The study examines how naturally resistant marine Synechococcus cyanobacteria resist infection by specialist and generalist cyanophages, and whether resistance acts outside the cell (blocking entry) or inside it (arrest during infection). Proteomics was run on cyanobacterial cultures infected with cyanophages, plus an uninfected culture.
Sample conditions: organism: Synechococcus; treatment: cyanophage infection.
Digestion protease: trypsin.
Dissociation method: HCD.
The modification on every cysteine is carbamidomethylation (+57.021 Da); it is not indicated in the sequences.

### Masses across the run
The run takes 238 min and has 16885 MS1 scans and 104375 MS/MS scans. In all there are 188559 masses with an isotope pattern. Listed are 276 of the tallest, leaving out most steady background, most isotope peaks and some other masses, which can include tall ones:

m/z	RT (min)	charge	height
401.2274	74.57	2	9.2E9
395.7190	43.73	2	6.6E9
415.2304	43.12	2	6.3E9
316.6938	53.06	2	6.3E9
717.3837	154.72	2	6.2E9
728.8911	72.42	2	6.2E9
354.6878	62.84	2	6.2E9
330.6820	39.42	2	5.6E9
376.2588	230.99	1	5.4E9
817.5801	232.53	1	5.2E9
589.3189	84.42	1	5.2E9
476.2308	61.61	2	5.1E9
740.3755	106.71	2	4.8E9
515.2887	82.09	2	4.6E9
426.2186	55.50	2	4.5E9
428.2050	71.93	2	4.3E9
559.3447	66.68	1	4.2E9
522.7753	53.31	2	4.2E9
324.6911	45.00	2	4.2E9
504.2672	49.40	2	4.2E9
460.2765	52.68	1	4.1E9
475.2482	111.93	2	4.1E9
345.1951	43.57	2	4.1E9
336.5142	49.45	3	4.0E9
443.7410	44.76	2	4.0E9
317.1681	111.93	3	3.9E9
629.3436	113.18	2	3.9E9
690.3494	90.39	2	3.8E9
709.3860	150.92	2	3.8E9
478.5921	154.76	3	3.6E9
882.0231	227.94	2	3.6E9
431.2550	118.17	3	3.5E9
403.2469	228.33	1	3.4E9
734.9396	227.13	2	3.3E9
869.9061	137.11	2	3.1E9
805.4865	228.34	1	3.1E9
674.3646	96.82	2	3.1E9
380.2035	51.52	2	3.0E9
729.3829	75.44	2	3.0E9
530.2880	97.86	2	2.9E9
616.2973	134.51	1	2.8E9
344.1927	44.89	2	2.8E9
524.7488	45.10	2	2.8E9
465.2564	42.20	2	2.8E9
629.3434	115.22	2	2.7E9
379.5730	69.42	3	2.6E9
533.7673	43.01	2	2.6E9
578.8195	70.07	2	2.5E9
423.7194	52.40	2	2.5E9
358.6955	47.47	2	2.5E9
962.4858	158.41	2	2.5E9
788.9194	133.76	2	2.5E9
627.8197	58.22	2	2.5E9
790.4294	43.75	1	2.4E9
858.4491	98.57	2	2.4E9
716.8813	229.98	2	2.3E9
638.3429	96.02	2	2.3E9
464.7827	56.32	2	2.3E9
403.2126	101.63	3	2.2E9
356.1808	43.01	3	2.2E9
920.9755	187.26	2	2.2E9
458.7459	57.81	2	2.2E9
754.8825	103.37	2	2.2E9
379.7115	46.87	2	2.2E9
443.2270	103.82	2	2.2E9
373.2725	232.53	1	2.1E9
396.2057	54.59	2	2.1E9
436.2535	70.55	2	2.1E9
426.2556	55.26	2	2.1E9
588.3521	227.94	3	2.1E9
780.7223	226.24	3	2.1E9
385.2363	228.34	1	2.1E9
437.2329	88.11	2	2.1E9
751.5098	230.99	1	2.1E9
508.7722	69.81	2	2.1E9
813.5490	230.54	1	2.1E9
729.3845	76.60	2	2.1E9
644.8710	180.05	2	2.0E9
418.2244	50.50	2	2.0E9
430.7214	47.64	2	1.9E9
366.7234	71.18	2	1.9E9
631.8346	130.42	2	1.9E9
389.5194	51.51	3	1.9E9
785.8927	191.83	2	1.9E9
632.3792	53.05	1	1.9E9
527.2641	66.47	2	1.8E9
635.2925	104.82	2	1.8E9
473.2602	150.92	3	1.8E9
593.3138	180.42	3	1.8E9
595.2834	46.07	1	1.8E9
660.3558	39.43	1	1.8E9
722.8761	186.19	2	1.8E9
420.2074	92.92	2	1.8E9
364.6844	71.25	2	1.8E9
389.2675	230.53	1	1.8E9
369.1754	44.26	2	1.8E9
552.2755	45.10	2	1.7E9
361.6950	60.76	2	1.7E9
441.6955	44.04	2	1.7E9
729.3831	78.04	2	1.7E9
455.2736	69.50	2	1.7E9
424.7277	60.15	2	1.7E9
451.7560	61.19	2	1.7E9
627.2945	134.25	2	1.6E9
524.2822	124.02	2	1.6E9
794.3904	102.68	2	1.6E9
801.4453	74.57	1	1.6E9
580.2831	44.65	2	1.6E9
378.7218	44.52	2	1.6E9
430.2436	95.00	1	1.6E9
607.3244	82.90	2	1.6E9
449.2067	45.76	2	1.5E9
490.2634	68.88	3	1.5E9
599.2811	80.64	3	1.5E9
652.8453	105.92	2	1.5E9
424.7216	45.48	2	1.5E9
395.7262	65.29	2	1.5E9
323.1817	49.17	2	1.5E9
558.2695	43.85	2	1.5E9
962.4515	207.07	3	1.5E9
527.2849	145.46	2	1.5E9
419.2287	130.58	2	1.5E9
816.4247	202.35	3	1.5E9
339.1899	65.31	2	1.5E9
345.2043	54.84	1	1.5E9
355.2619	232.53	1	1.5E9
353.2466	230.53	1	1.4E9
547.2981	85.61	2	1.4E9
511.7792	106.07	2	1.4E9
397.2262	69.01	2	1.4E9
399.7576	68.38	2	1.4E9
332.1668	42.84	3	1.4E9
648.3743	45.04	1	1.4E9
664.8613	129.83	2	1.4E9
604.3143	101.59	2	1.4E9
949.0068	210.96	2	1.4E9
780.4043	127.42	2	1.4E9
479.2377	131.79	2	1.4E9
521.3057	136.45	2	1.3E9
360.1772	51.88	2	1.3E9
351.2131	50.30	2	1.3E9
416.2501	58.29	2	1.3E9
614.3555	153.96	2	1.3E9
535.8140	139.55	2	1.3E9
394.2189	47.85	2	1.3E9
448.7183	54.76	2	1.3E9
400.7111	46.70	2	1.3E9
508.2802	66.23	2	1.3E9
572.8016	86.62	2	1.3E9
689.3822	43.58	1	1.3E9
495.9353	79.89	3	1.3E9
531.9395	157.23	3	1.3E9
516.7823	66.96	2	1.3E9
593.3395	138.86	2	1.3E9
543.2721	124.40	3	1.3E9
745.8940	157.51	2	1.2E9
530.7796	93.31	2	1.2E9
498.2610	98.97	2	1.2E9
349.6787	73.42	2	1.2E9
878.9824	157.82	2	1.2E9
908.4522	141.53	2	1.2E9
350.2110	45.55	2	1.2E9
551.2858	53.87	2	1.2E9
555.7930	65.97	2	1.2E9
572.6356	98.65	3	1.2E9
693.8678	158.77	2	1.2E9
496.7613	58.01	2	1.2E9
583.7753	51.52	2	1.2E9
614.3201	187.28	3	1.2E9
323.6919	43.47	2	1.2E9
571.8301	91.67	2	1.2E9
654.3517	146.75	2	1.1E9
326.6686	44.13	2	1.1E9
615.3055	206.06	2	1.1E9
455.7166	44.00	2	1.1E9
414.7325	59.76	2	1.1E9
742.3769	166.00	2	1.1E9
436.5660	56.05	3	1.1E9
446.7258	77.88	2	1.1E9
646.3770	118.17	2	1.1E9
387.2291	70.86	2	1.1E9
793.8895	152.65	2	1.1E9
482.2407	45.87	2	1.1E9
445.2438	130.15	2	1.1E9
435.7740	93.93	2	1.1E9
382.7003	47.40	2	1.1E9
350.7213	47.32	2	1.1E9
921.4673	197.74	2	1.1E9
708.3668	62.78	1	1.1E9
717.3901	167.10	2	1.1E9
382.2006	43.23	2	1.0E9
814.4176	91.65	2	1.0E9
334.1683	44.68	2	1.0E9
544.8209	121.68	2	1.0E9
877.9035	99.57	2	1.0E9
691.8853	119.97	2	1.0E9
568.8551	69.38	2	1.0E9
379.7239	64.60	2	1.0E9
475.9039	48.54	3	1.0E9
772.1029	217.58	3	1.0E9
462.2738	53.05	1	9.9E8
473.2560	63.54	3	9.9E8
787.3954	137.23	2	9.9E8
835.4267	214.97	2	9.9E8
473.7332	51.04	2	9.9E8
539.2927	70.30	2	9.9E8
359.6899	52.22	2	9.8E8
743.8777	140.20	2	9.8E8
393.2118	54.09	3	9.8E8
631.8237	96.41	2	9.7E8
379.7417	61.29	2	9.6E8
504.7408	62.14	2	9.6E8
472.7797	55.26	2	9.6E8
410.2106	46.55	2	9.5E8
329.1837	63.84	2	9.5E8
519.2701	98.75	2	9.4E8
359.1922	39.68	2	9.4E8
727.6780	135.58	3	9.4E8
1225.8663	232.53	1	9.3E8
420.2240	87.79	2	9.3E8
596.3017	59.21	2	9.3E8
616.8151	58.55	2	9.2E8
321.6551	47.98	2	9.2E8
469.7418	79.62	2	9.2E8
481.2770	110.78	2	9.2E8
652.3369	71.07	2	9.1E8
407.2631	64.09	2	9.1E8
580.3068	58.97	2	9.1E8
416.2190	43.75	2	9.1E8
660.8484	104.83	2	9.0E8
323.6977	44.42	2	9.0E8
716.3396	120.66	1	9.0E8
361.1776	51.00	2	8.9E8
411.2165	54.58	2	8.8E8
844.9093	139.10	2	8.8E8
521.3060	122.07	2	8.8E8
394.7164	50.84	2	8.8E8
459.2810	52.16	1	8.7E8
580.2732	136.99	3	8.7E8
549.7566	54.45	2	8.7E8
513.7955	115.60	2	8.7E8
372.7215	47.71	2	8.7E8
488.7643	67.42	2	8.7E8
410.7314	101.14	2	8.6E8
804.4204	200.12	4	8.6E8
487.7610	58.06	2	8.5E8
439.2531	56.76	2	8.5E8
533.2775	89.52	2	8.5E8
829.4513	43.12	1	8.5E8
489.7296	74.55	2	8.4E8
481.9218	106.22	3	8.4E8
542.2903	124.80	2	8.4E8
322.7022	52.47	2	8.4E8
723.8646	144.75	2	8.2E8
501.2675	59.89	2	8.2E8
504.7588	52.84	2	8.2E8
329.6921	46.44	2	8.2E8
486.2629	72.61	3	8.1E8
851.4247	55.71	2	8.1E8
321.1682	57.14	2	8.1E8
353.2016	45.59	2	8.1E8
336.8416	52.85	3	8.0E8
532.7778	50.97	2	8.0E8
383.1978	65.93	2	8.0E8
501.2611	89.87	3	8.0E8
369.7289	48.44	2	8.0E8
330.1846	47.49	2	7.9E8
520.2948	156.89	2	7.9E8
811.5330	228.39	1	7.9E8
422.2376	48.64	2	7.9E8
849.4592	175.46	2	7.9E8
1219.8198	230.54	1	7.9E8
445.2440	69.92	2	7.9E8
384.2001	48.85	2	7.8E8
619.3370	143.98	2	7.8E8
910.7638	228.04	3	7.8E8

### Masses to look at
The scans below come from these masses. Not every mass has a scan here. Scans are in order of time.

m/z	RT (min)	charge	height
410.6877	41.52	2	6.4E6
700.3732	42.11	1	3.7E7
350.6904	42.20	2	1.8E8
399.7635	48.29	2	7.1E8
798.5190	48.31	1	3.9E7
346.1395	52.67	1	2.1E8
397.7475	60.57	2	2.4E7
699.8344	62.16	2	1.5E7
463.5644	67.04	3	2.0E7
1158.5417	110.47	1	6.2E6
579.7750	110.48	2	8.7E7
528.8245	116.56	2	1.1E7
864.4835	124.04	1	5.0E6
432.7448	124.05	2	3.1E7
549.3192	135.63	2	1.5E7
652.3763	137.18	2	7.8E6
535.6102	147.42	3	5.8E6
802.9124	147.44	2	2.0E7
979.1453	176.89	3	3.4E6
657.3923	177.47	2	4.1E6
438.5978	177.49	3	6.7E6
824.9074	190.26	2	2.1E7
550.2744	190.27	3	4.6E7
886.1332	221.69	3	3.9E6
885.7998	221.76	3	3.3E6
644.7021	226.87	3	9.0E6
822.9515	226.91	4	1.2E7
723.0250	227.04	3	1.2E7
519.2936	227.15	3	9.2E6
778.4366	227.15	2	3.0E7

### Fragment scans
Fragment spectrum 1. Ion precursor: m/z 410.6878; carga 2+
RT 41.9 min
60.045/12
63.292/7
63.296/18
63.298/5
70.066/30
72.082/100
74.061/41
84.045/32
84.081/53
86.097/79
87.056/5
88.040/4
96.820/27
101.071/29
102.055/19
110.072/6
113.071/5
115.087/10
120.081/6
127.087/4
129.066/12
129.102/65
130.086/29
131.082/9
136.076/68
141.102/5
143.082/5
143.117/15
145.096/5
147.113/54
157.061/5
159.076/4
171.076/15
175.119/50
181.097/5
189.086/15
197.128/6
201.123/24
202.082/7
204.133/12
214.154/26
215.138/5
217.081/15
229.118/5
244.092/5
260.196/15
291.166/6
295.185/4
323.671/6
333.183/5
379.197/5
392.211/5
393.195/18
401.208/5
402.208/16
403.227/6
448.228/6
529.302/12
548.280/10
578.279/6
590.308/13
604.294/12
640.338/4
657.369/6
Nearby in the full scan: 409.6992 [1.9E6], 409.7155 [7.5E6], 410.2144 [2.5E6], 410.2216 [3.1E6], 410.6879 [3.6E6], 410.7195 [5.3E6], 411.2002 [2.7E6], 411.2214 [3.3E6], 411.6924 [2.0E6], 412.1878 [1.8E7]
ID: TDGDGDIK (confidence 85%)
Fragment matches: 86.097 (imm L/I), 129.102 (y1-H2O), 147.113 (y1), 84.081 (imm K-NH3), 74.061 (a1), 130.086 (y1-NH3), 217.081 (b2), 189.086 (a2), 260.196 (y2), 604.294 (y6), 88.040 (imm D)

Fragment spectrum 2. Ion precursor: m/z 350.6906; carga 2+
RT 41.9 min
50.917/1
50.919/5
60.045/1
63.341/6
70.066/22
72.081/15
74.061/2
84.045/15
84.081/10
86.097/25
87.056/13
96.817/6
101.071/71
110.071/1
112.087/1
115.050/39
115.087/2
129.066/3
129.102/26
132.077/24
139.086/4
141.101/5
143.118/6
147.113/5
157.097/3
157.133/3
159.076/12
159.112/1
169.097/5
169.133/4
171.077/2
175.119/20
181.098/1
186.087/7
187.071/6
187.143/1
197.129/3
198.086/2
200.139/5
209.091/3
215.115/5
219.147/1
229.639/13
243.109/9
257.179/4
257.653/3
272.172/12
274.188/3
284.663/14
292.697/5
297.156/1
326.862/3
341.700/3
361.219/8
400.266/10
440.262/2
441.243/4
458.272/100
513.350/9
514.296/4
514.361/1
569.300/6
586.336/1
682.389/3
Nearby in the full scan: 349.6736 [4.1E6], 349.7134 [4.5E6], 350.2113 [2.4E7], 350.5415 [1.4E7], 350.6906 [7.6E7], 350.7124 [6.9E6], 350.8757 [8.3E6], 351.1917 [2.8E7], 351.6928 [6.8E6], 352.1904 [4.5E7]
ID: GGQPSVR (confidence 99%)
Fragment matches: 458.272 (y4), 101.071 (imm Q), 115.050 (b2), 70.066 (imm P), 175.119 (y1), 72.081 (imm V), 84.045 (imm Q-NH3), 284.663 (y5-H2O++), 87.056 (a2), 229.639 (y4++), 243.109 (b3), 361.219 (y3), 186.087 (internal GQ), 569.300 (y5-NH3), 215.115 (a3), 441.243 (y4-NH3), 274.188 (y2), 440.262 (y4-H2O), 586.336 (y5), 112.087 (imm R-NH3), 60.045 (imm S)

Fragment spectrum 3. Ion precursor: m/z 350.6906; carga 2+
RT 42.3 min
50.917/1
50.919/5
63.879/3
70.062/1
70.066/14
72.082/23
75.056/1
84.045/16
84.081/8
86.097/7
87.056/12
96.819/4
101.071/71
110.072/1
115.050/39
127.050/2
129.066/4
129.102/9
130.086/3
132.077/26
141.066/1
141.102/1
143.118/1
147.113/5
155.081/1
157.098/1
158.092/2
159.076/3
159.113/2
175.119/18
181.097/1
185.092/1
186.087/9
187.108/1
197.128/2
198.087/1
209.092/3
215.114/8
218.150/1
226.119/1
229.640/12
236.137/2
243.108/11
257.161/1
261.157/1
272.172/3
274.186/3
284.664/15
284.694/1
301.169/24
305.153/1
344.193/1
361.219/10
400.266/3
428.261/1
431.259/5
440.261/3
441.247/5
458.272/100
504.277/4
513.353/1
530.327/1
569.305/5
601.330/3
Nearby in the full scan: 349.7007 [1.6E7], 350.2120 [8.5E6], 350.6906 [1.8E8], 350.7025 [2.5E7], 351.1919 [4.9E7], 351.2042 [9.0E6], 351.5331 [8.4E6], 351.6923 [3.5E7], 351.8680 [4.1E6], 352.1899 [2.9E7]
Same precursor as scan 2 and at about the same time. The peaks in common include that scan's b2, b3, y1, y2, y3, y4 and y4++.
ID: GGQPSVR (confidence 98%)
Fragment matches: 458.272 (y4), 101.071 (imm Q), 115.050 (b2), 72.082 (imm V), 175.119 (y1), 84.045 (imm Q-NH3), 284.664 (y5-H2O++), 70.066 (imm P), 87.056 (a2), 229.640 (y4++), 243.108 (b3), 361.219 (y3), 186.087 (internal GQ), 215.114 (a3), 569.305 (y5-NH3), 441.247 (y4-NH3), 440.261 (y4-H2O), 274.186 (y2), 158.092 (y1-NH3), 159.113 (internal SV-CO), 157.098 (internal PS-CO), 187.108 (internal SV), 344.193 (y3-NH3), 257.161 (y2-NH3), 185.092 (internal PS), 226.119 (internal QP)

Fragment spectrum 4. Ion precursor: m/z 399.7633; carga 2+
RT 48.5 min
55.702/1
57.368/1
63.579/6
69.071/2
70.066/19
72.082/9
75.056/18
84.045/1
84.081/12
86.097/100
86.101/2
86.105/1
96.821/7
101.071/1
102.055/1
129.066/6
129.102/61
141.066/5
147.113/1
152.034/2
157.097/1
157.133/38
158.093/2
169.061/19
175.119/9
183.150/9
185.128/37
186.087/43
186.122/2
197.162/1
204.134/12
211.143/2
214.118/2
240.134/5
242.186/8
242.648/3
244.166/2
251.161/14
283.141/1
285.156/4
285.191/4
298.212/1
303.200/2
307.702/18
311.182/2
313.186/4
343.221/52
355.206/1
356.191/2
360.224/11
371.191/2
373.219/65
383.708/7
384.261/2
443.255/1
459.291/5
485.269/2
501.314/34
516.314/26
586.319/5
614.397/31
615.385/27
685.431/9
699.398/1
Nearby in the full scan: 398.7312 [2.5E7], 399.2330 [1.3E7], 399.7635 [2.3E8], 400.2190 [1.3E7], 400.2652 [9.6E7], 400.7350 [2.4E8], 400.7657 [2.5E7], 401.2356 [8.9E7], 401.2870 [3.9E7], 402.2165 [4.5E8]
ID: IAIKPTR (confidence 95%)
Fragment matches: 86.097 (imm L/I), 373.219 (y3), 343.221 (y6++), 157.133 (a2), 185.128 (b2), 501.314 (y4), 614.397 (y5), 70.066 (imm P), 307.702 (y5++), 251.161 (y4++), 84.081 (imm K-NH3), 685.431 (y6), 175.119 (y1), 242.186 (internal IK), 242.648 (y4-NH3++), 356.191 (y3-NH3), 158.093 (y1-NH3), 355.206 (y3-H2O), 298.212 (b3)

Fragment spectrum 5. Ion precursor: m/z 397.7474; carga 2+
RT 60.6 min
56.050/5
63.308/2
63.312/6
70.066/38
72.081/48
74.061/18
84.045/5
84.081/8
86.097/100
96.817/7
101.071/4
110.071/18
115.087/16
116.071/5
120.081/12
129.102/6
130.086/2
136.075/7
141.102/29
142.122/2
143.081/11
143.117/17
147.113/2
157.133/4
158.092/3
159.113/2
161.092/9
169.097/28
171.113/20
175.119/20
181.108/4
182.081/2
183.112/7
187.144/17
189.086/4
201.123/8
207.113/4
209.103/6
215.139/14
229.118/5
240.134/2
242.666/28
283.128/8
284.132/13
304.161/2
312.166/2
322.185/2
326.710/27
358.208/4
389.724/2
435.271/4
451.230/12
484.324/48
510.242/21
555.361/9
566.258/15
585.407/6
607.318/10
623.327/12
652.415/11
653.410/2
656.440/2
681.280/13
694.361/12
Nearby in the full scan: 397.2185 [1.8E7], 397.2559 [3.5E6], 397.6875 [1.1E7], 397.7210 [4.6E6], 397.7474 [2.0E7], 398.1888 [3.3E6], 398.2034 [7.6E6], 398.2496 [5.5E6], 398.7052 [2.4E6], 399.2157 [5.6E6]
ID: AAPAPLVR (confidence 90%)
Fragment matches: 86.097 (imm L/I), 484.324 (y4), 72.081 (imm V), 70.066 (imm P), 141.102 (internal AP-CO), 169.097 (internal AP), 242.666 (y4++), 326.710 (y6++), 175.119 (y1), 115.087 (a2), 652.415 (y6), 143.081 (b2), 555.361 (y5), 158.092 (y1-NH3), 240.134 (b3)

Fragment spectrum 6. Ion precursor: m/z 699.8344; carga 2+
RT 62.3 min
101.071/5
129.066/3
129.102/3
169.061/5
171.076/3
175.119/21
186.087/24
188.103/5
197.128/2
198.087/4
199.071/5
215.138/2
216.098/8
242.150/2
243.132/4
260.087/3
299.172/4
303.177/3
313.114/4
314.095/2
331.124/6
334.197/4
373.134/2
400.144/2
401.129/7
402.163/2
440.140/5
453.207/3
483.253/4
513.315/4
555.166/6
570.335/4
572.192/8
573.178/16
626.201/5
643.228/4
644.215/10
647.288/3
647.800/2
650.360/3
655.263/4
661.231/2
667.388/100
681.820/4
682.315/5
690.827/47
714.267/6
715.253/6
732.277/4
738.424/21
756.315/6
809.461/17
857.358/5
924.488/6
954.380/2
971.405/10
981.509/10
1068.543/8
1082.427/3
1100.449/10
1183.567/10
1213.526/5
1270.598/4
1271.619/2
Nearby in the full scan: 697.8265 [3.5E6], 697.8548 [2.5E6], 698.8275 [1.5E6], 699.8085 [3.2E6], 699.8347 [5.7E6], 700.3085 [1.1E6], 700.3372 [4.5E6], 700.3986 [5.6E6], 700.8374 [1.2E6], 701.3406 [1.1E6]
ID: QSDSGDAAPGPLQR (confidence 99%)
Fragment matches: 667.388 (y6), 690.827 (precursor-H2O++), 738.424 (y7), 175.119 (y1), 809.461 (y8), 573.178 (b6-NH3), 644.215 (b7-NH3), 1183.567 (y12), 981.509 (y10), 572.192 (b6-H2O), 1068.543 (y11), 216.098 (b2), 401.129 (b4-NH3), 714.267 (b8-H2O), 924.488 (y9), 331.124 (b3), 715.253 (b8-NH3), 101.071 (a1), 188.103 (a2), 199.071 (b2-NH3), 570.335 (y5), 313.114 (b3-H2O), 513.315 (y4), 732.277 (b8), 643.228 (b7-H2O), 198.087 (b2-H2O), 1270.598 (y13), 260.087 (internal DSG), 303.177 (y2), 650.360 (y6-NH3), 242.150 (internal LQ), 400.144 (b4-H2O), 314.095 (b3-NH3)

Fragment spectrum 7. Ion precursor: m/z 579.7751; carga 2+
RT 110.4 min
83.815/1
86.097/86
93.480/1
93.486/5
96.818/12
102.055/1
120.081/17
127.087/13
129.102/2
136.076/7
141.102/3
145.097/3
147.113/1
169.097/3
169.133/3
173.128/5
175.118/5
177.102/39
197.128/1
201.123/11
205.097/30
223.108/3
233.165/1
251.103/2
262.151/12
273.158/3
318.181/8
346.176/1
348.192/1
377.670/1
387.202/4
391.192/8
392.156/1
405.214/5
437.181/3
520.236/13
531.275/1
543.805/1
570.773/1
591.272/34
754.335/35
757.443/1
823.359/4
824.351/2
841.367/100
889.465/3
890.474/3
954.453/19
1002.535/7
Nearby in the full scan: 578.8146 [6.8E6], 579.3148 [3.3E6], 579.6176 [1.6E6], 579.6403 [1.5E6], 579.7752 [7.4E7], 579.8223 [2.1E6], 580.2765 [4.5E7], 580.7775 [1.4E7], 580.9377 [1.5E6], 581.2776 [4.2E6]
ID: GFISYAEESR (confidence 99%)
Fragment matches: 841.367 (y7), 86.097 (imm L/I), 177.102 (a2), 754.335 (y6), 591.272 (y5), 205.097 (b2), 954.453 (y8), 120.081 (imm F), 520.236 (y4), 262.151 (y2), 201.123 (internal IS), 391.192 (y3), 318.181 (b3), 136.076 (imm Y), 405.214 (b4), 175.118 (y1), 173.128 (internal IS-CO), 823.359 (y7-H2O), 387.202 (b4-H2O), 223.108 (internal SY-CO), 251.103 (internal SY), 570.773 (precursor-H2O++), 377.670 (y6++), 102.055 (imm E), 348.192 (internal FIS)

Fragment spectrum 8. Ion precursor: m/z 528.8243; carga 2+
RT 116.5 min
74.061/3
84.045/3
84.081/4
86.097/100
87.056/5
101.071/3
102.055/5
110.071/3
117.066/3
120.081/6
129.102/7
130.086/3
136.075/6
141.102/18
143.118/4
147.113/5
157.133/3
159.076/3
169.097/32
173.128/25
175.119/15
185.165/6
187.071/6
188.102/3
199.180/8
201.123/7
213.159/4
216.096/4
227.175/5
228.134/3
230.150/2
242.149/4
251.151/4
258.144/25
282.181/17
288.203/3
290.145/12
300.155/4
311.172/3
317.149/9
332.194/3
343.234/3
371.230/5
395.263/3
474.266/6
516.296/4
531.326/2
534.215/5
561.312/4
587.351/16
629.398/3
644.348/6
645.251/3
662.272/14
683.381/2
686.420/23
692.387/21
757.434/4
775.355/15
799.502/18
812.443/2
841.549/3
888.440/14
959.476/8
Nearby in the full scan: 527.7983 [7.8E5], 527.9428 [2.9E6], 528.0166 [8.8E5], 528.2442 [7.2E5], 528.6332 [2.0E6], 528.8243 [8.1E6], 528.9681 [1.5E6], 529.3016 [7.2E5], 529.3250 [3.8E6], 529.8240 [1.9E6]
ID: SGIIVLNNVK (confidence 99%)
Fragment matches: 86.097 (imm L/I), 258.144 (b3), 686.420 (y6), 799.502 (y7), 587.351 (y5), 129.102 (y1-H2O), 474.266 (y4), 147.113 (y1), 87.056 (imm N), 371.230 (b4), 84.081 (imm K-NH3), 343.234 (a4), 130.086 (y1-NH3), 117.066 (a2), 230.150 (a3)

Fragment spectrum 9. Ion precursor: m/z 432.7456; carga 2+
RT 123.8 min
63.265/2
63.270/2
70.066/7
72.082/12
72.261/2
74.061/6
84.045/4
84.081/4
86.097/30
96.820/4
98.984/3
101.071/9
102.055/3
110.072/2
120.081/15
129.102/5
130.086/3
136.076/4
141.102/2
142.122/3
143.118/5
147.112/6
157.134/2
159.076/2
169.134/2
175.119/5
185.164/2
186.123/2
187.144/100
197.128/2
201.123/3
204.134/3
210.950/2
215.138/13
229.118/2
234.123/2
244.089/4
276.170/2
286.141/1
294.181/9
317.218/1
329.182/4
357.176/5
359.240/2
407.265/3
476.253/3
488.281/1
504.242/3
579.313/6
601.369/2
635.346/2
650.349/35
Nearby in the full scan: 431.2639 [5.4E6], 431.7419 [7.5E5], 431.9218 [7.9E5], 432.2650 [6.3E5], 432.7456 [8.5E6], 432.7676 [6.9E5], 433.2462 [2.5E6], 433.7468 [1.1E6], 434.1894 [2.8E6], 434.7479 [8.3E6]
ID: TIAGDLFK (confidence 99%)
Fragment matches: 187.144 (a2), 650.349 (y6), 86.097 (imm L/I), 120.081 (imm F), 215.138 (b2), 294.181 (y2), 147.112 (y1), 74.061 (a1), 579.313 (y5), 129.102 (y1-H2O), 357.176 (internal IAGD), 84.081 (imm K-NH3), 407.265 (y3), 201.123 (internal DL-CO), 130.086 (y1-NH3), 229.118 (internal DL), 197.128 (b2-H2O), 276.170 (y2-H2O), 286.141 (internal GDL)

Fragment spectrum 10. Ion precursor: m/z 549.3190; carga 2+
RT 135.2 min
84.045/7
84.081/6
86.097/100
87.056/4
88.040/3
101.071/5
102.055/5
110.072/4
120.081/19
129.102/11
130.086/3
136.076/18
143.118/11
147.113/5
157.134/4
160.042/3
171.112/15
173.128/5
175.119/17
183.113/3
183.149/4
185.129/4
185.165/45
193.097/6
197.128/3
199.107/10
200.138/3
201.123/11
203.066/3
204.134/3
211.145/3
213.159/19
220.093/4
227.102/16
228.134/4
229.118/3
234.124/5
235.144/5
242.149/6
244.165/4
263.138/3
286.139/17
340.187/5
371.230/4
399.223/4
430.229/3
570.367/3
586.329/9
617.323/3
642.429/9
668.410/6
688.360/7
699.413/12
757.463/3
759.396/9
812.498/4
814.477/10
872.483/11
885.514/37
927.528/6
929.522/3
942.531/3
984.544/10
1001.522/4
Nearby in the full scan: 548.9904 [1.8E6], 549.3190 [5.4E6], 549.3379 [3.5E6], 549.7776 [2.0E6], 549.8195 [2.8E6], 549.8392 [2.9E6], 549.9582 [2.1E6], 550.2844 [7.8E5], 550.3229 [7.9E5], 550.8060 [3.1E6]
ID: LGDLLRPLNS (confidence 99%)
Fragment matches: 86.097 (imm L/I), 286.139 (b3), 171.112 (b2), 699.413 (y6), 143.118 (a2), 984.544 (y9), 586.329 (y5), 668.410 (b6), 927.528 (y8), 371.230 (a4), 812.498 (y7), 87.056 (imm N), 399.223 (b4), 220.093 (y2), 430.229 (y4), 203.066 (y2-NH3), 88.040 (y1-H2O)

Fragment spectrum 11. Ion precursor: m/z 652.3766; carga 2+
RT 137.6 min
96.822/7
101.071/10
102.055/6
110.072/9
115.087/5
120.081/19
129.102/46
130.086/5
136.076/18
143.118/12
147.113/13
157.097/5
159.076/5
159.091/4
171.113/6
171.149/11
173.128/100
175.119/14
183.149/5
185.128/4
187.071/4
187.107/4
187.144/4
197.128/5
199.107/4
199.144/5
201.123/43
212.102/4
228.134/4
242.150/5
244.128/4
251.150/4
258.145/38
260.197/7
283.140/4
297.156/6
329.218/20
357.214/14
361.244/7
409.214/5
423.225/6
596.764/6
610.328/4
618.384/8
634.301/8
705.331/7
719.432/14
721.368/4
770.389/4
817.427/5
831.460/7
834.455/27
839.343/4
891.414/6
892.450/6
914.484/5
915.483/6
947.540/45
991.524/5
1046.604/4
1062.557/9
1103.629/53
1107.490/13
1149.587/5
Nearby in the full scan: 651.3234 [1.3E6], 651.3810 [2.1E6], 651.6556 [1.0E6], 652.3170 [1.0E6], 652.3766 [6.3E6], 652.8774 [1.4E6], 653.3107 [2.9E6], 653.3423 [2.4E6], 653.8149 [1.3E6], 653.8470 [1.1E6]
ID: TVGVIDTGSITLK (confidence 99%)
Fragment matches: 173.128 (a2), 1103.629 (y11), 129.102 (y1-H2O), 947.540 (y9), 201.123 (b2), 258.145 (b3), 834.455 (y8), 329.218 (a4), 719.432 (y7), 357.214 (b4), 147.113 (y1), 618.384 (y6), 361.244 (y3), 260.197 (y2), 130.086 (y1-NH3), 159.076 (internal TG), 157.097 (internal VG), 817.427 (y8-NH3), 409.214 (y8-NH3++), 1046.604 (y10)

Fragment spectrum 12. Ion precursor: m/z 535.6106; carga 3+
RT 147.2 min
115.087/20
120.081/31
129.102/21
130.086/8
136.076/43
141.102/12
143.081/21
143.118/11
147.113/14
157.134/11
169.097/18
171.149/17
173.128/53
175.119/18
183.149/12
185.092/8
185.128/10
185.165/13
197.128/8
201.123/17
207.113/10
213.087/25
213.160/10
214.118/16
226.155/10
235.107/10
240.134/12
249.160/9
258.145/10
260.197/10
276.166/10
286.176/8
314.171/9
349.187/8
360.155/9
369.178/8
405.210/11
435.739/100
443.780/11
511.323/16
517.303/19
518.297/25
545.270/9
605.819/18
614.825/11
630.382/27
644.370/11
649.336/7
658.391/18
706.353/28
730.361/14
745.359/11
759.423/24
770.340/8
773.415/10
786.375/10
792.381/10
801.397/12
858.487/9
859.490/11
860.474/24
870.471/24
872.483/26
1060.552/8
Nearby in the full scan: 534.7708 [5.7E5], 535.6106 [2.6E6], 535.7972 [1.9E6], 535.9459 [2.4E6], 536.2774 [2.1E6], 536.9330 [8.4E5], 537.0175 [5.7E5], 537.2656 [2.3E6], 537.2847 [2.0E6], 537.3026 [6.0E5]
ID: AAAYPAAETELEQLK (confidence 99%)
Fragment matches: 136.076 (imm Y), 630.382 (y5), 860.474 (y7), 759.423 (y6), 143.081 (b2), 129.102 (y1-H2O), 115.087 (a2), 517.303 (y4), 605.819 (y11-H2O++), 214.118 (b3), 147.113 (y1), 240.134 (internal PAA), 614.825 (y11++), 745.359 (b8), 260.197 (y2), 545.270 (b6), 130.086 (y1-NH3), 1060.552 (y9), 369.178 (internal PAAE)

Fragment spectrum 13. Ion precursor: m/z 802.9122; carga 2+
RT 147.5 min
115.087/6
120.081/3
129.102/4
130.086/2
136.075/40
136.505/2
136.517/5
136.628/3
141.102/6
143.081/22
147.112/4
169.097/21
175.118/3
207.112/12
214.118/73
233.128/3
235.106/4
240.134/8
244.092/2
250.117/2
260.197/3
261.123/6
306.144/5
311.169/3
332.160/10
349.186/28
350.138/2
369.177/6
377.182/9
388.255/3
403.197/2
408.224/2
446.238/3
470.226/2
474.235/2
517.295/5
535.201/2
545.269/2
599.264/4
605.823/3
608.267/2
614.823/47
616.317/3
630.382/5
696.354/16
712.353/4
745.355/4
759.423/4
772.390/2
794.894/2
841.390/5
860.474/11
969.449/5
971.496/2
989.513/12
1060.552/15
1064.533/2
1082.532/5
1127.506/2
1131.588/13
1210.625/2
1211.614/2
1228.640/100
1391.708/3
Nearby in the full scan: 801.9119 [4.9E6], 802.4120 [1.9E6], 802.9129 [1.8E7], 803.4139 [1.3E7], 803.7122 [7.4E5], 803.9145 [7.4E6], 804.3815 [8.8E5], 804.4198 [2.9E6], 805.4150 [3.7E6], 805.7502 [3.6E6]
Same neutral mass as scan 12, at another charge and at about the same time. Recurring here: that scan's y1, y2, y4, y5, y6, y7, y9 and y11++.
ID: AAAYPAAETELEQLK (confidence 99%)
Fragment matches: 1228.640 (y11), 214.118 (b3), 614.823 (y11++), 136.075 (imm Y), 349.186 (a4), 143.081 (b2), 169.097 (internal PA), 696.354 (y12++), 1060.552 (y9), 1131.588 (y10), 207.112 (internal AY-CO), 989.513 (y8), 860.474 (y7), 332.160 (internal AYP), 377.182 (b4), 240.134 (internal PAA), 141.102 (internal PA-CO), 369.177 (internal PAAE), 115.087 (a2), 261.123 (internal YP), 517.295 (y4), 630.382 (y5), 306.144 (internal AAY), 147.112 (y1), 759.423 (y6), 129.102 (y1-H2O), 599.264 (internal PAAETE), 235.106 (internal AY), 745.355 (b8), 605.823 (y11-H2O++), 388.255 (y3), 260.197 (y2), 233.128 (internal YP-CO), 446.238 (a5), 1391.708 (y12), 1211.614 (y11-NH3), 474.235 (b5), 403.197 (internal AAYP), 1210.625 (y11-H2O), 971.496 (y8-H2O), 130.086 (y1-NH3), 470.226 (internal PAAET), 545.269 (b6)

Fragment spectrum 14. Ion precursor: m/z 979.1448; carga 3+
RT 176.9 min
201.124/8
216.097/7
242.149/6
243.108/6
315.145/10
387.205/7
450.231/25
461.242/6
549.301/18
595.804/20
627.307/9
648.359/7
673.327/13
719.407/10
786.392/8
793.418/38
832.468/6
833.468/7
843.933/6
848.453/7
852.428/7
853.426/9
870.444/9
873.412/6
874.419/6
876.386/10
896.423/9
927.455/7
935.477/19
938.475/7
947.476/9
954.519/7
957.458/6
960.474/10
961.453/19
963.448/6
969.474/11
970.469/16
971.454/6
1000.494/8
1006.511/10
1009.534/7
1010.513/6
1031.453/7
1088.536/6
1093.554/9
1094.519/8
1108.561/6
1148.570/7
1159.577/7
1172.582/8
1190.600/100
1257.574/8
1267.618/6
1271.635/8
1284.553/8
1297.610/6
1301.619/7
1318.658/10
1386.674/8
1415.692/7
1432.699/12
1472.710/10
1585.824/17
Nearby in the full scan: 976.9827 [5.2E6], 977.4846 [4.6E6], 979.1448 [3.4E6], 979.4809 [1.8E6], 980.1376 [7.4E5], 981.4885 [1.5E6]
ID: WQLQNTVFAAESQNQPSASEAVVSSTR (confidence 99%)
Fragment matches: 1190.600 (y12), 450.231 (y4), 595.804 (y12++), 935.477 (y9), 549.301 (y5), 1432.699 (y14), 1318.658 (y13), 1006.511 (y10), 315.145 (b2), 719.407 (y7), 853.426 (b7-NH3), 1093.554 (y11), 870.444 (b7), 201.124 (internal TV), 1172.582 (y12-H2O), 1000.494 (b8-NH3), 852.428 (b7-H2O), 1159.577 (b10), 1415.692 (y14-NH3), 648.359 (y6), 848.453 (y8), 1301.619 (y13-NH3), 216.097 (internal NT), 243.108 (internal QN), 1088.536 (b9), 242.149 (internal QL)

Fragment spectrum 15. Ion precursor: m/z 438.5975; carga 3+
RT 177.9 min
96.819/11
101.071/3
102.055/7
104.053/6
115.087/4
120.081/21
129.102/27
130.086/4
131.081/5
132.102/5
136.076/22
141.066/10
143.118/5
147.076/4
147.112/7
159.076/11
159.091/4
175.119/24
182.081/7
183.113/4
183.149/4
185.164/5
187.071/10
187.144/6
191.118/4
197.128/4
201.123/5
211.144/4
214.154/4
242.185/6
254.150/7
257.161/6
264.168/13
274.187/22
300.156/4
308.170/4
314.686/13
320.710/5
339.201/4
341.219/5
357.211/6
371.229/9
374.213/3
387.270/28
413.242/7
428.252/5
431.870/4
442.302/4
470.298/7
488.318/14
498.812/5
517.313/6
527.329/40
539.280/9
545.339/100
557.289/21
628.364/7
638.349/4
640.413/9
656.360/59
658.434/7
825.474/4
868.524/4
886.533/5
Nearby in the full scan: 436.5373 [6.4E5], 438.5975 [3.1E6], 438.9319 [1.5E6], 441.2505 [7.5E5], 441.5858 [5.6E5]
ID: ADLKEVIGTIVR (confidence 99%)
Fragment matches: 545.339 (y5), 656.360 (b6), 527.329 (y5-H2O), 387.270 (y3), 175.119 (y1), 274.187 (y2), 557.289 (b5), 488.318 (y4), 264.168 (y5-H2O++), 159.076 (a2), 187.071 (b2), 640.413 (y6-H2O), 539.280 (b5-H2O), 371.229 (internal LKE), 470.298 (internal LKEV), 102.055 (imm E), 628.364 (a6), 242.185 (internal LK), 357.211 (internal DLK), 257.161 (y2-NH3), 428.252 (b4), 320.710 (y6-H2O++), 498.812 (y9-H2O++), 886.533 (y8), 868.524 (y8-H2O), 638.349 (b6-H2O), 300.156 (b3)

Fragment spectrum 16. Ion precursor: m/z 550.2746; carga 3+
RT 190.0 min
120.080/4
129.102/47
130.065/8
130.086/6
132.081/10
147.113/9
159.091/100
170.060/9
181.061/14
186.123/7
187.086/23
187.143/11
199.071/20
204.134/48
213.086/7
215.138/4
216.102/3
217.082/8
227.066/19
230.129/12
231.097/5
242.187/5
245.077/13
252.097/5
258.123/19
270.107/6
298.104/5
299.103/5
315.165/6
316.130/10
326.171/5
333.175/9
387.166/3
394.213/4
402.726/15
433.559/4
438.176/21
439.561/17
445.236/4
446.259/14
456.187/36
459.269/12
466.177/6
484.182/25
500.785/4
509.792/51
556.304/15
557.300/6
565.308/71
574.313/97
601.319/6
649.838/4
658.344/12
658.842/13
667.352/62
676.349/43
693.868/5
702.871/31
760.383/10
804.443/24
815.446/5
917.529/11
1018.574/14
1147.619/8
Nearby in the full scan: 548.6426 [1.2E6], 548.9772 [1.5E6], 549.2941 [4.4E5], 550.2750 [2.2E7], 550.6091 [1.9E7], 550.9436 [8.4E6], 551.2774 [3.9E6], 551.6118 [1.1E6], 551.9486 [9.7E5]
ID: EDAWETLKTELEGK (confidence 99%)
Fragment matches: 159.091 (imm W), 574.313 (y10++), 565.308 (y10-H2O++), 667.352 (y11++), 509.792 (y9++), 204.134 (y2), 129.102 (y1-H2O), 676.349 (y6), 702.871 (y12++), 484.182 (b4-H2O), 804.443 (y7), 227.066 (b2-H2O), 258.123 (internal AW), 402.726 (y7++), 446.259 (y4), 1018.574 (y9), 658.842 (y11-NH3++), 245.077 (b2), 658.344 (y6-H2O), 459.269 (y8++), 230.129 (internal AW-CO), 187.143 (internal TL-CO), 917.529 (y8), 760.383 (y13++), 316.130 (internal WE), 147.113 (y1), 333.175 (y3), 1147.619 (y10), 217.082 (a2), 186.123 (y2-H2O), 213.086 (internal ET-H2O), 315.165 (y3-H2O), 130.086 (y1-NH3), 231.097 (internal ET), 298.104 (b3-H2O), 693.868 (y12-H2O++), 242.187 (internal LK), 215.138 (internal TL), 500.785 (y9-H2O++), 445.236 (y11+++), 394.213 (y7-NH3++), 387.166 (internal AWE)

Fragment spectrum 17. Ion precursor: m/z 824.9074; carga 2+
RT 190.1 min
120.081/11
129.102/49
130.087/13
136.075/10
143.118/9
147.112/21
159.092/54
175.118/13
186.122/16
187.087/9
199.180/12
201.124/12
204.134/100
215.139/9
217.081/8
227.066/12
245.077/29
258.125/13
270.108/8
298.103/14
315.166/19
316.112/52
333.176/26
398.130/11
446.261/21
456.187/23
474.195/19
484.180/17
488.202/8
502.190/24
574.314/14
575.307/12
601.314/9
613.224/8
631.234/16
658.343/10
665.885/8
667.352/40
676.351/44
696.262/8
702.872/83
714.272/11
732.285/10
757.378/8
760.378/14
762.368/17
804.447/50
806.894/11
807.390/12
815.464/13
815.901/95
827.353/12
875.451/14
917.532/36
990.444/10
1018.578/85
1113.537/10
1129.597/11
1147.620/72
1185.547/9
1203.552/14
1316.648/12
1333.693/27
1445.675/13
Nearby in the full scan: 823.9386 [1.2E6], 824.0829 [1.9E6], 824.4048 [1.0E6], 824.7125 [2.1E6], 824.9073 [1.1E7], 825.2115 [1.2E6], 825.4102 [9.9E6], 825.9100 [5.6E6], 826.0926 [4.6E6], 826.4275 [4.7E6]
The same neutral mass as scan 16, at another charge and at about the same time. Shared peaks include scan 16's y7, y8, y9, y10, y10++, y11++, y12++ and y13++.
ID: EDAWETLKTELEGK (confidence 99%)
Fragment matches: 204.134 (y2), 815.901 (precursor-H2O++), 1018.578 (y9), 702.872 (y12++), 1147.620 (y10), 159.092 (imm W), 316.112 (b3), 804.447 (y7), 129.102 (y1-H2O), 676.351 (y6), 667.352 (y11++), 917.532 (y8), 245.077 (b2), 1333.693 (y11), 333.176 (y3), 502.190 (b4), 446.261 (y4), 147.112 (y1), 474.195 (a4), 315.166 (y3-H2O), 484.180 (b4-H2O), 631.234 (b5), 186.122 (y2-H2O), 298.103 (b3-H2O), 1203.552 (b10), 574.314 (y10++), 760.378 (y13++), 1445.675 (b12), 258.125 (internal AW), 130.087 (y1-NH3), 1316.648 (b11), 575.307 (y5), 827.353 (b7-H2O), 227.066 (b2-H2O), 714.272 (b6-H2O), 658.343 (y6-H2O), 732.285 (b6), 215.139 (internal TL), 1185.547 (b10-H2O), 217.081 (a2), 613.224 (b5-H2O)

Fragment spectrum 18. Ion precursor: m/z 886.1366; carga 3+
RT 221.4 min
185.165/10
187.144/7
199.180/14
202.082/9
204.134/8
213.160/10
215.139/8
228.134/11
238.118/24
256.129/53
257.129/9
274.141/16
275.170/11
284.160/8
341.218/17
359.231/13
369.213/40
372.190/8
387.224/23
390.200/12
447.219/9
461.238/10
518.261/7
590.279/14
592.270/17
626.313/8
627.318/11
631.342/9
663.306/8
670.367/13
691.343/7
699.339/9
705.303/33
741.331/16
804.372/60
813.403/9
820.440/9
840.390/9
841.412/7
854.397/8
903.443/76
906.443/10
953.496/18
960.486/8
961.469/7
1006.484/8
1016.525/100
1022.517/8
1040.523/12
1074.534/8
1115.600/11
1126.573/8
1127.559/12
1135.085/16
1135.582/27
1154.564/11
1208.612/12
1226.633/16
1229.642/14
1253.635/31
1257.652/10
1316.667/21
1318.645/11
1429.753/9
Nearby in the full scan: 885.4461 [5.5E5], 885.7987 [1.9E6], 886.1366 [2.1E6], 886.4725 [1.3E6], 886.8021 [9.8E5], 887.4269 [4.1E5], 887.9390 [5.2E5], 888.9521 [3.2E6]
ID: ATTIPSVVQDDVISNVIVVDEADAGK as its M+1 isotope (confidence 90%)
Fragment matches: 1016.525 (y10), 903.443 (y9), 804.372 (y8), 256.129 (b3-H2O), 369.213 (b4-H2O), 705.303 (y7), 1135.582 (y22++ isotope), 387.224 (b4), 1316.667 (y13), 1226.633 (b12), 274.141 (b3), 1135.085 (y22++), 1229.642 (y12), 590.279 (y6), 359.231 (a4), 390.200 (y4), 1208.612 (b12-H2O), 1127.559 (b11), 627.318 (internal PSVVQD isotope), 228.134 (internal VQ), 1115.600 (y11), 275.170 (y3), 213.160 (internal VI), 461.238 (y5), 185.165 (internal VI-CO), 202.082 (internal SN), 1429.753 (y14), 1126.573 (y22-NH3++), 215.139 (internal TI), 626.313 (internal PSVVQD), 372.190 (y4-H2O), 204.134 (y2), 284.160 (internal PSV), 187.144 (internal TI-CO)

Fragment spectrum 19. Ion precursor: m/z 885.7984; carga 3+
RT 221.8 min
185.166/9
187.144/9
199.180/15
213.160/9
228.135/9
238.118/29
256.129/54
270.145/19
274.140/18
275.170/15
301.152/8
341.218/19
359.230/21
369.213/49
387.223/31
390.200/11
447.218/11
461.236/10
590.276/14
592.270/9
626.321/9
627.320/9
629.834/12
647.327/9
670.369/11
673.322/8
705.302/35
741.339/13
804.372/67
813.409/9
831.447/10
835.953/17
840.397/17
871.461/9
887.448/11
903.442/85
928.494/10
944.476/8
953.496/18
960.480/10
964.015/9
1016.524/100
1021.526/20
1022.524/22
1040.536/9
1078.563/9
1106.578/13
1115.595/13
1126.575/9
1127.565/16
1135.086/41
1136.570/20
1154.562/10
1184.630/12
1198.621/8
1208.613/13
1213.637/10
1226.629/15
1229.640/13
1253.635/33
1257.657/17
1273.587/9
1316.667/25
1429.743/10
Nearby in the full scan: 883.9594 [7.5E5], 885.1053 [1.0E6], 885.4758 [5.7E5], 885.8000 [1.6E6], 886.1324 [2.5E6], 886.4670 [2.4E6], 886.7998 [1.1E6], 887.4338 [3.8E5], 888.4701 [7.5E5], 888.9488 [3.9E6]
ID: ATTIPSVVQDDVISNVIVVDEADAGK (confidence 99%)
Fragment matches: 1016.524 (y10), 903.442 (y9), 804.372 (y8), 256.129 (b3-H2O), 369.213 (b4-H2O), 1135.086 (y22++), 705.302 (y7), 387.223 (b4), 1316.667 (y13), 359.230 (a4), 274.140 (b3), 1127.565 (b11), 1226.629 (b12), 275.170 (y3), 590.276 (y6), 1115.595 (y11), 1229.640 (y12), 1208.613 (b12-H2O), 670.369 (b7), 390.200 (y4), 1429.743 (y14), 461.236 (y5), 813.409 (y16-H2O++), 185.166 (internal VI-CO), 228.135 (internal VQ), 1126.575 (y22-NH3++), 213.160 (internal VI), 301.152 (internal SNV)

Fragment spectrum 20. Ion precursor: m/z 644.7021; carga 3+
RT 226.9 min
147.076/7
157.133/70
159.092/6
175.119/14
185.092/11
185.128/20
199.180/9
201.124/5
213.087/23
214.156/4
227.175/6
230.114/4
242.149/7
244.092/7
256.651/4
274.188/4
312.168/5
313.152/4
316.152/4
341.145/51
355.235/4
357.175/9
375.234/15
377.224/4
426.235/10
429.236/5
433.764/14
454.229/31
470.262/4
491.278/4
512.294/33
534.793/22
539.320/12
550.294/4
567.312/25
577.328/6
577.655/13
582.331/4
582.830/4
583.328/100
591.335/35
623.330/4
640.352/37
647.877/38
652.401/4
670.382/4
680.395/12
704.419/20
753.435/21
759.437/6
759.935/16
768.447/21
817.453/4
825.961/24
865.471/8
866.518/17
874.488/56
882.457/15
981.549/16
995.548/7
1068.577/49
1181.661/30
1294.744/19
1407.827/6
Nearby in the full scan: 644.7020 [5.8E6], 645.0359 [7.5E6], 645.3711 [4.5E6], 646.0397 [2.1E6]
ID: ALPDQLLLSDLLQHTVR (confidence 99%)
Fragment matches: 583.328 (y15+++), 157.133 (a2), 874.488 (y15++), 341.145 (internal PDQ), 1068.577 (y9), 647.877 (y11++), 640.352 (y5), 591.335 (y10++), 512.294 (y4), 454.229 (internal LPDQ), 1181.661 (y10), 567.312 (internal PDQLL), 825.961 (y14++), 213.087 (internal PD), 534.793 (y9++), 753.435 (y6), 768.447 (y13++), 704.419 (y12++), 185.128 (b2), 1294.744 (y11), 866.518 (y7), 981.549 (y8), 759.935 (y13-NH3++), 375.234 (y3), 175.119 (y1), 433.764 (y7++), 680.395 (internal PDQLLL), 185.092 (internal PD-CO), 357.175 (internal DQL), 199.180 (internal LL-CO), 244.092 (internal DQ), 242.149 (internal QL), 227.175 (internal LL), 1407.827 (y12), 759.437 (y13-H2O++), 312.168 (y5-NH3++), 201.124 (internal LS), 429.236 (internal LLSD), 470.262 (internal DQLL), 491.278 (y8++), 355.235 (internal QLL), 377.224 (y6++), 817.453 (y14-NH3++), 582.830 (y10-H2O++ isotope), 274.188 (y2), 256.651 (y4++), 582.331 (y10-H2O++), 316.152 (internal LSD), 623.330 (y5-NH3), 214.156 (internal QL-CO)

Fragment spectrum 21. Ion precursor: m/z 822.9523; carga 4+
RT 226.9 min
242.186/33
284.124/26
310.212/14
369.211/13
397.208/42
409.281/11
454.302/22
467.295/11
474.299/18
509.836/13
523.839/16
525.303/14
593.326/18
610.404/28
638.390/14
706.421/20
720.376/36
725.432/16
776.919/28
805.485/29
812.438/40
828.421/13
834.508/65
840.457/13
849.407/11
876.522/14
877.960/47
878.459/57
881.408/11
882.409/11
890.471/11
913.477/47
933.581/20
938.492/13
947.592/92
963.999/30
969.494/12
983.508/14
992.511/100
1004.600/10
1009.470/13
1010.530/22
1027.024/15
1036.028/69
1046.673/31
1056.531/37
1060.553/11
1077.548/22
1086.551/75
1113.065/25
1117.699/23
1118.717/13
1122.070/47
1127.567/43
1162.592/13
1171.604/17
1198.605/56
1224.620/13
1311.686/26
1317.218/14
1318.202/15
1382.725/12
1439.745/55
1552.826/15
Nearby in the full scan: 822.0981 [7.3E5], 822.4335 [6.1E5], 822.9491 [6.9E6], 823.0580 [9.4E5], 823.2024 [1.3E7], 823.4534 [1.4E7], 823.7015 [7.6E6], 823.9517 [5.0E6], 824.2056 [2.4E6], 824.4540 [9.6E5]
ID: IKPGEIPVLVATSGTAMAIGALAASEDDRPPLK (confidence 99%)
Fragment matches: 992.511 (y20++), 947.592 (b9), 1086.551 (y22++), 1036.028 (y21++), 834.508 (b8), 878.459 (y17++ isotope), 1198.605 (y11), 1439.745 (y14), 1122.070 (y23++), 877.960 (y17++), 913.477 (y18++), 1127.567 (y10), 397.208 (internal PGEI), 812.438 (y16++), 1056.531 (y9), 720.376 (y14++), 242.186 (b2), 963.999 (y19++), 776.919 (y15++), 610.404 (y5), 1311.686 (y12), 284.124 (internal PGE), 1113.065 (y23-H2O++), 1117.699 (b11), 454.302 (y4), 1077.548 (y22-H2O++), 1010.530 (b31+++), 593.326 (internal PGEIPV), 474.299 (b9++), 1171.604 (y24++), 523.839 (b10++), 725.432 (y6), 1552.826 (y15), 1027.024 (y21-H2O++), 310.212 (internal IPV), 525.303 (b5), 983.508 (y20-H2O++), 638.390 (b6), 840.457 (y7), 1162.592 (y24-H2O++), 969.494 (y8), 1382.725 (y13), 409.281 (internal PVLV)

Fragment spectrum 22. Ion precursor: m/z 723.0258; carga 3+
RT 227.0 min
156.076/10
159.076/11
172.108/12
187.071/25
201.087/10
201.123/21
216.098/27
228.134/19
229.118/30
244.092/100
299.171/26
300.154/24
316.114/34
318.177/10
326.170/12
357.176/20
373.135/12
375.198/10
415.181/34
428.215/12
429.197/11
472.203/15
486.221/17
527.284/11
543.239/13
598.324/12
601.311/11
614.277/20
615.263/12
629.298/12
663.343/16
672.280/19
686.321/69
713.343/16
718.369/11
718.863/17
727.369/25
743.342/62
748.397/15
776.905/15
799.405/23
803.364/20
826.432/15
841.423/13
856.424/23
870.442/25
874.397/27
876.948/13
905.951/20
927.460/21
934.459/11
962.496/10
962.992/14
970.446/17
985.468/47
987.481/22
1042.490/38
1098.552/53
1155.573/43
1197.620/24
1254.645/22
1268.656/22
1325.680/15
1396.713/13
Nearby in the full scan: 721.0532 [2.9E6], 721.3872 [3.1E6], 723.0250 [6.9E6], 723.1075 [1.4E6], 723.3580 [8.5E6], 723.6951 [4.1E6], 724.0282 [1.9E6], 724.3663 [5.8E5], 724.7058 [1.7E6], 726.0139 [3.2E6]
ID: unknown

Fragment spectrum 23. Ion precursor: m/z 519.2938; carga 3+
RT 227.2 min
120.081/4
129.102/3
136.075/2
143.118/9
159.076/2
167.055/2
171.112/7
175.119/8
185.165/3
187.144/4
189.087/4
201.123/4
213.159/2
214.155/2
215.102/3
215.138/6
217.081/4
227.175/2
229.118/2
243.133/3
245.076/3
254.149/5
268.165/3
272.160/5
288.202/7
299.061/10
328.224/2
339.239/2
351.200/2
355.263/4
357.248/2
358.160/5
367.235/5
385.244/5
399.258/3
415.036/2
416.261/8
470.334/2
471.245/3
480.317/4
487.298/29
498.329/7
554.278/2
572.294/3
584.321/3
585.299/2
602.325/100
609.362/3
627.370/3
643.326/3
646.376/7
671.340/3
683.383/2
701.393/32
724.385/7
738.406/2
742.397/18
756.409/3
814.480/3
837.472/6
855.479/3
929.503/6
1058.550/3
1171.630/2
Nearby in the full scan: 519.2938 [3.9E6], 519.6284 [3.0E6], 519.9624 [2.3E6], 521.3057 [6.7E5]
ID: VATLLEDLVDAQLR (confidence 99%)
Fragment matches: 602.325 (y5), 701.393 (y6), 487.298 (y4), 742.397 (b7), 143.118 (a2), 175.119 (y1), 416.261 (y3), 724.385 (b7-H2O), 171.112 (b2), 498.329 (b5), 288.202 (y2), 215.138 (internal TL), 837.472 (b8-H2O), 929.503 (y8), 358.160 (internal LED), 385.244 (b4), 272.160 (b3), 367.235 (b4-H2O), 254.149 (b3-H2O), 187.144 (internal TL-CO), 201.123 (internal DL-CO), 480.317 (b5-H2O), 217.081 (internal ED-CO), 627.370 (b6), 471.245 (internal LLED), 185.165 (internal LV-CO), 855.479 (b8), 814.480 (y7), 1058.550 (y9), 243.133 (internal LE), 399.258 (internal ATLL), 609.362 (b6-H2O), 245.076 (internal ED), 215.102 (internal VD), 213.159 (internal LV), 585.299 (y5-NH3), 683.383 (y6-H2O), 328.224 (internal TLL), 470.334 (a5), 357.248 (a4), 229.118 (internal DL), 1171.630 (y10), 227.175 (internal LL), 351.200 (y6++)

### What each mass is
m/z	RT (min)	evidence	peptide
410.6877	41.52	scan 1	TDGDGDIK
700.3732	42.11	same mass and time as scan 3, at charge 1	GGQPSVR
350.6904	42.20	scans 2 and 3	GGQPSVR
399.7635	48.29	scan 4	IAIKPTR
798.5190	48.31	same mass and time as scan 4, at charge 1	IAIKPTR
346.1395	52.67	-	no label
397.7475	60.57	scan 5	AAPAPLVR
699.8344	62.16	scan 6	QSDSGDAAPGPLQR
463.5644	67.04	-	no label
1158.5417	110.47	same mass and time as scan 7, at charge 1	GFISYAEESR
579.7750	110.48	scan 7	GFISYAEESR
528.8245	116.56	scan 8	SGIIVLNNVK
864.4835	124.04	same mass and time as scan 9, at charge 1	TIAGDLFK
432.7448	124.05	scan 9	TIAGDLFK
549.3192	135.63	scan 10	LGDLLRPLNS
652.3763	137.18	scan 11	TVGVIDTGSITLK
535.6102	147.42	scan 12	AAAYPAAETELEQLK
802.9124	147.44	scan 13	AAAYPAAETELEQLK
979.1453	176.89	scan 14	WQLQNTVFAAESQNQPSASEAVVSSTR
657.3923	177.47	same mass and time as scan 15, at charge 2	ADLKEVIGTIVR
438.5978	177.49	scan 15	ADLKEVIGTIVR
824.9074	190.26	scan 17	EDAWETLKTELEGK
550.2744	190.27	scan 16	EDAWETLKTELEGK
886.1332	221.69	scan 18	ATTIPSVVQDDVISNVIVVDEADAGK as its M+1 isotope
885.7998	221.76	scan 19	ATTIPSVVQDDVISNVIVVDEADAGK
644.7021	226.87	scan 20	ALPDQLLLSDLLQHTVR
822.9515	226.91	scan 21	IKPGEIPVLVATSGTAMAIGALAASEDDRPPLK
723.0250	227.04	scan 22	no label
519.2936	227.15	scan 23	VATLLEDLVDAQLR
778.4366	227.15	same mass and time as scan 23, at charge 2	VATLLEDLVDAQLR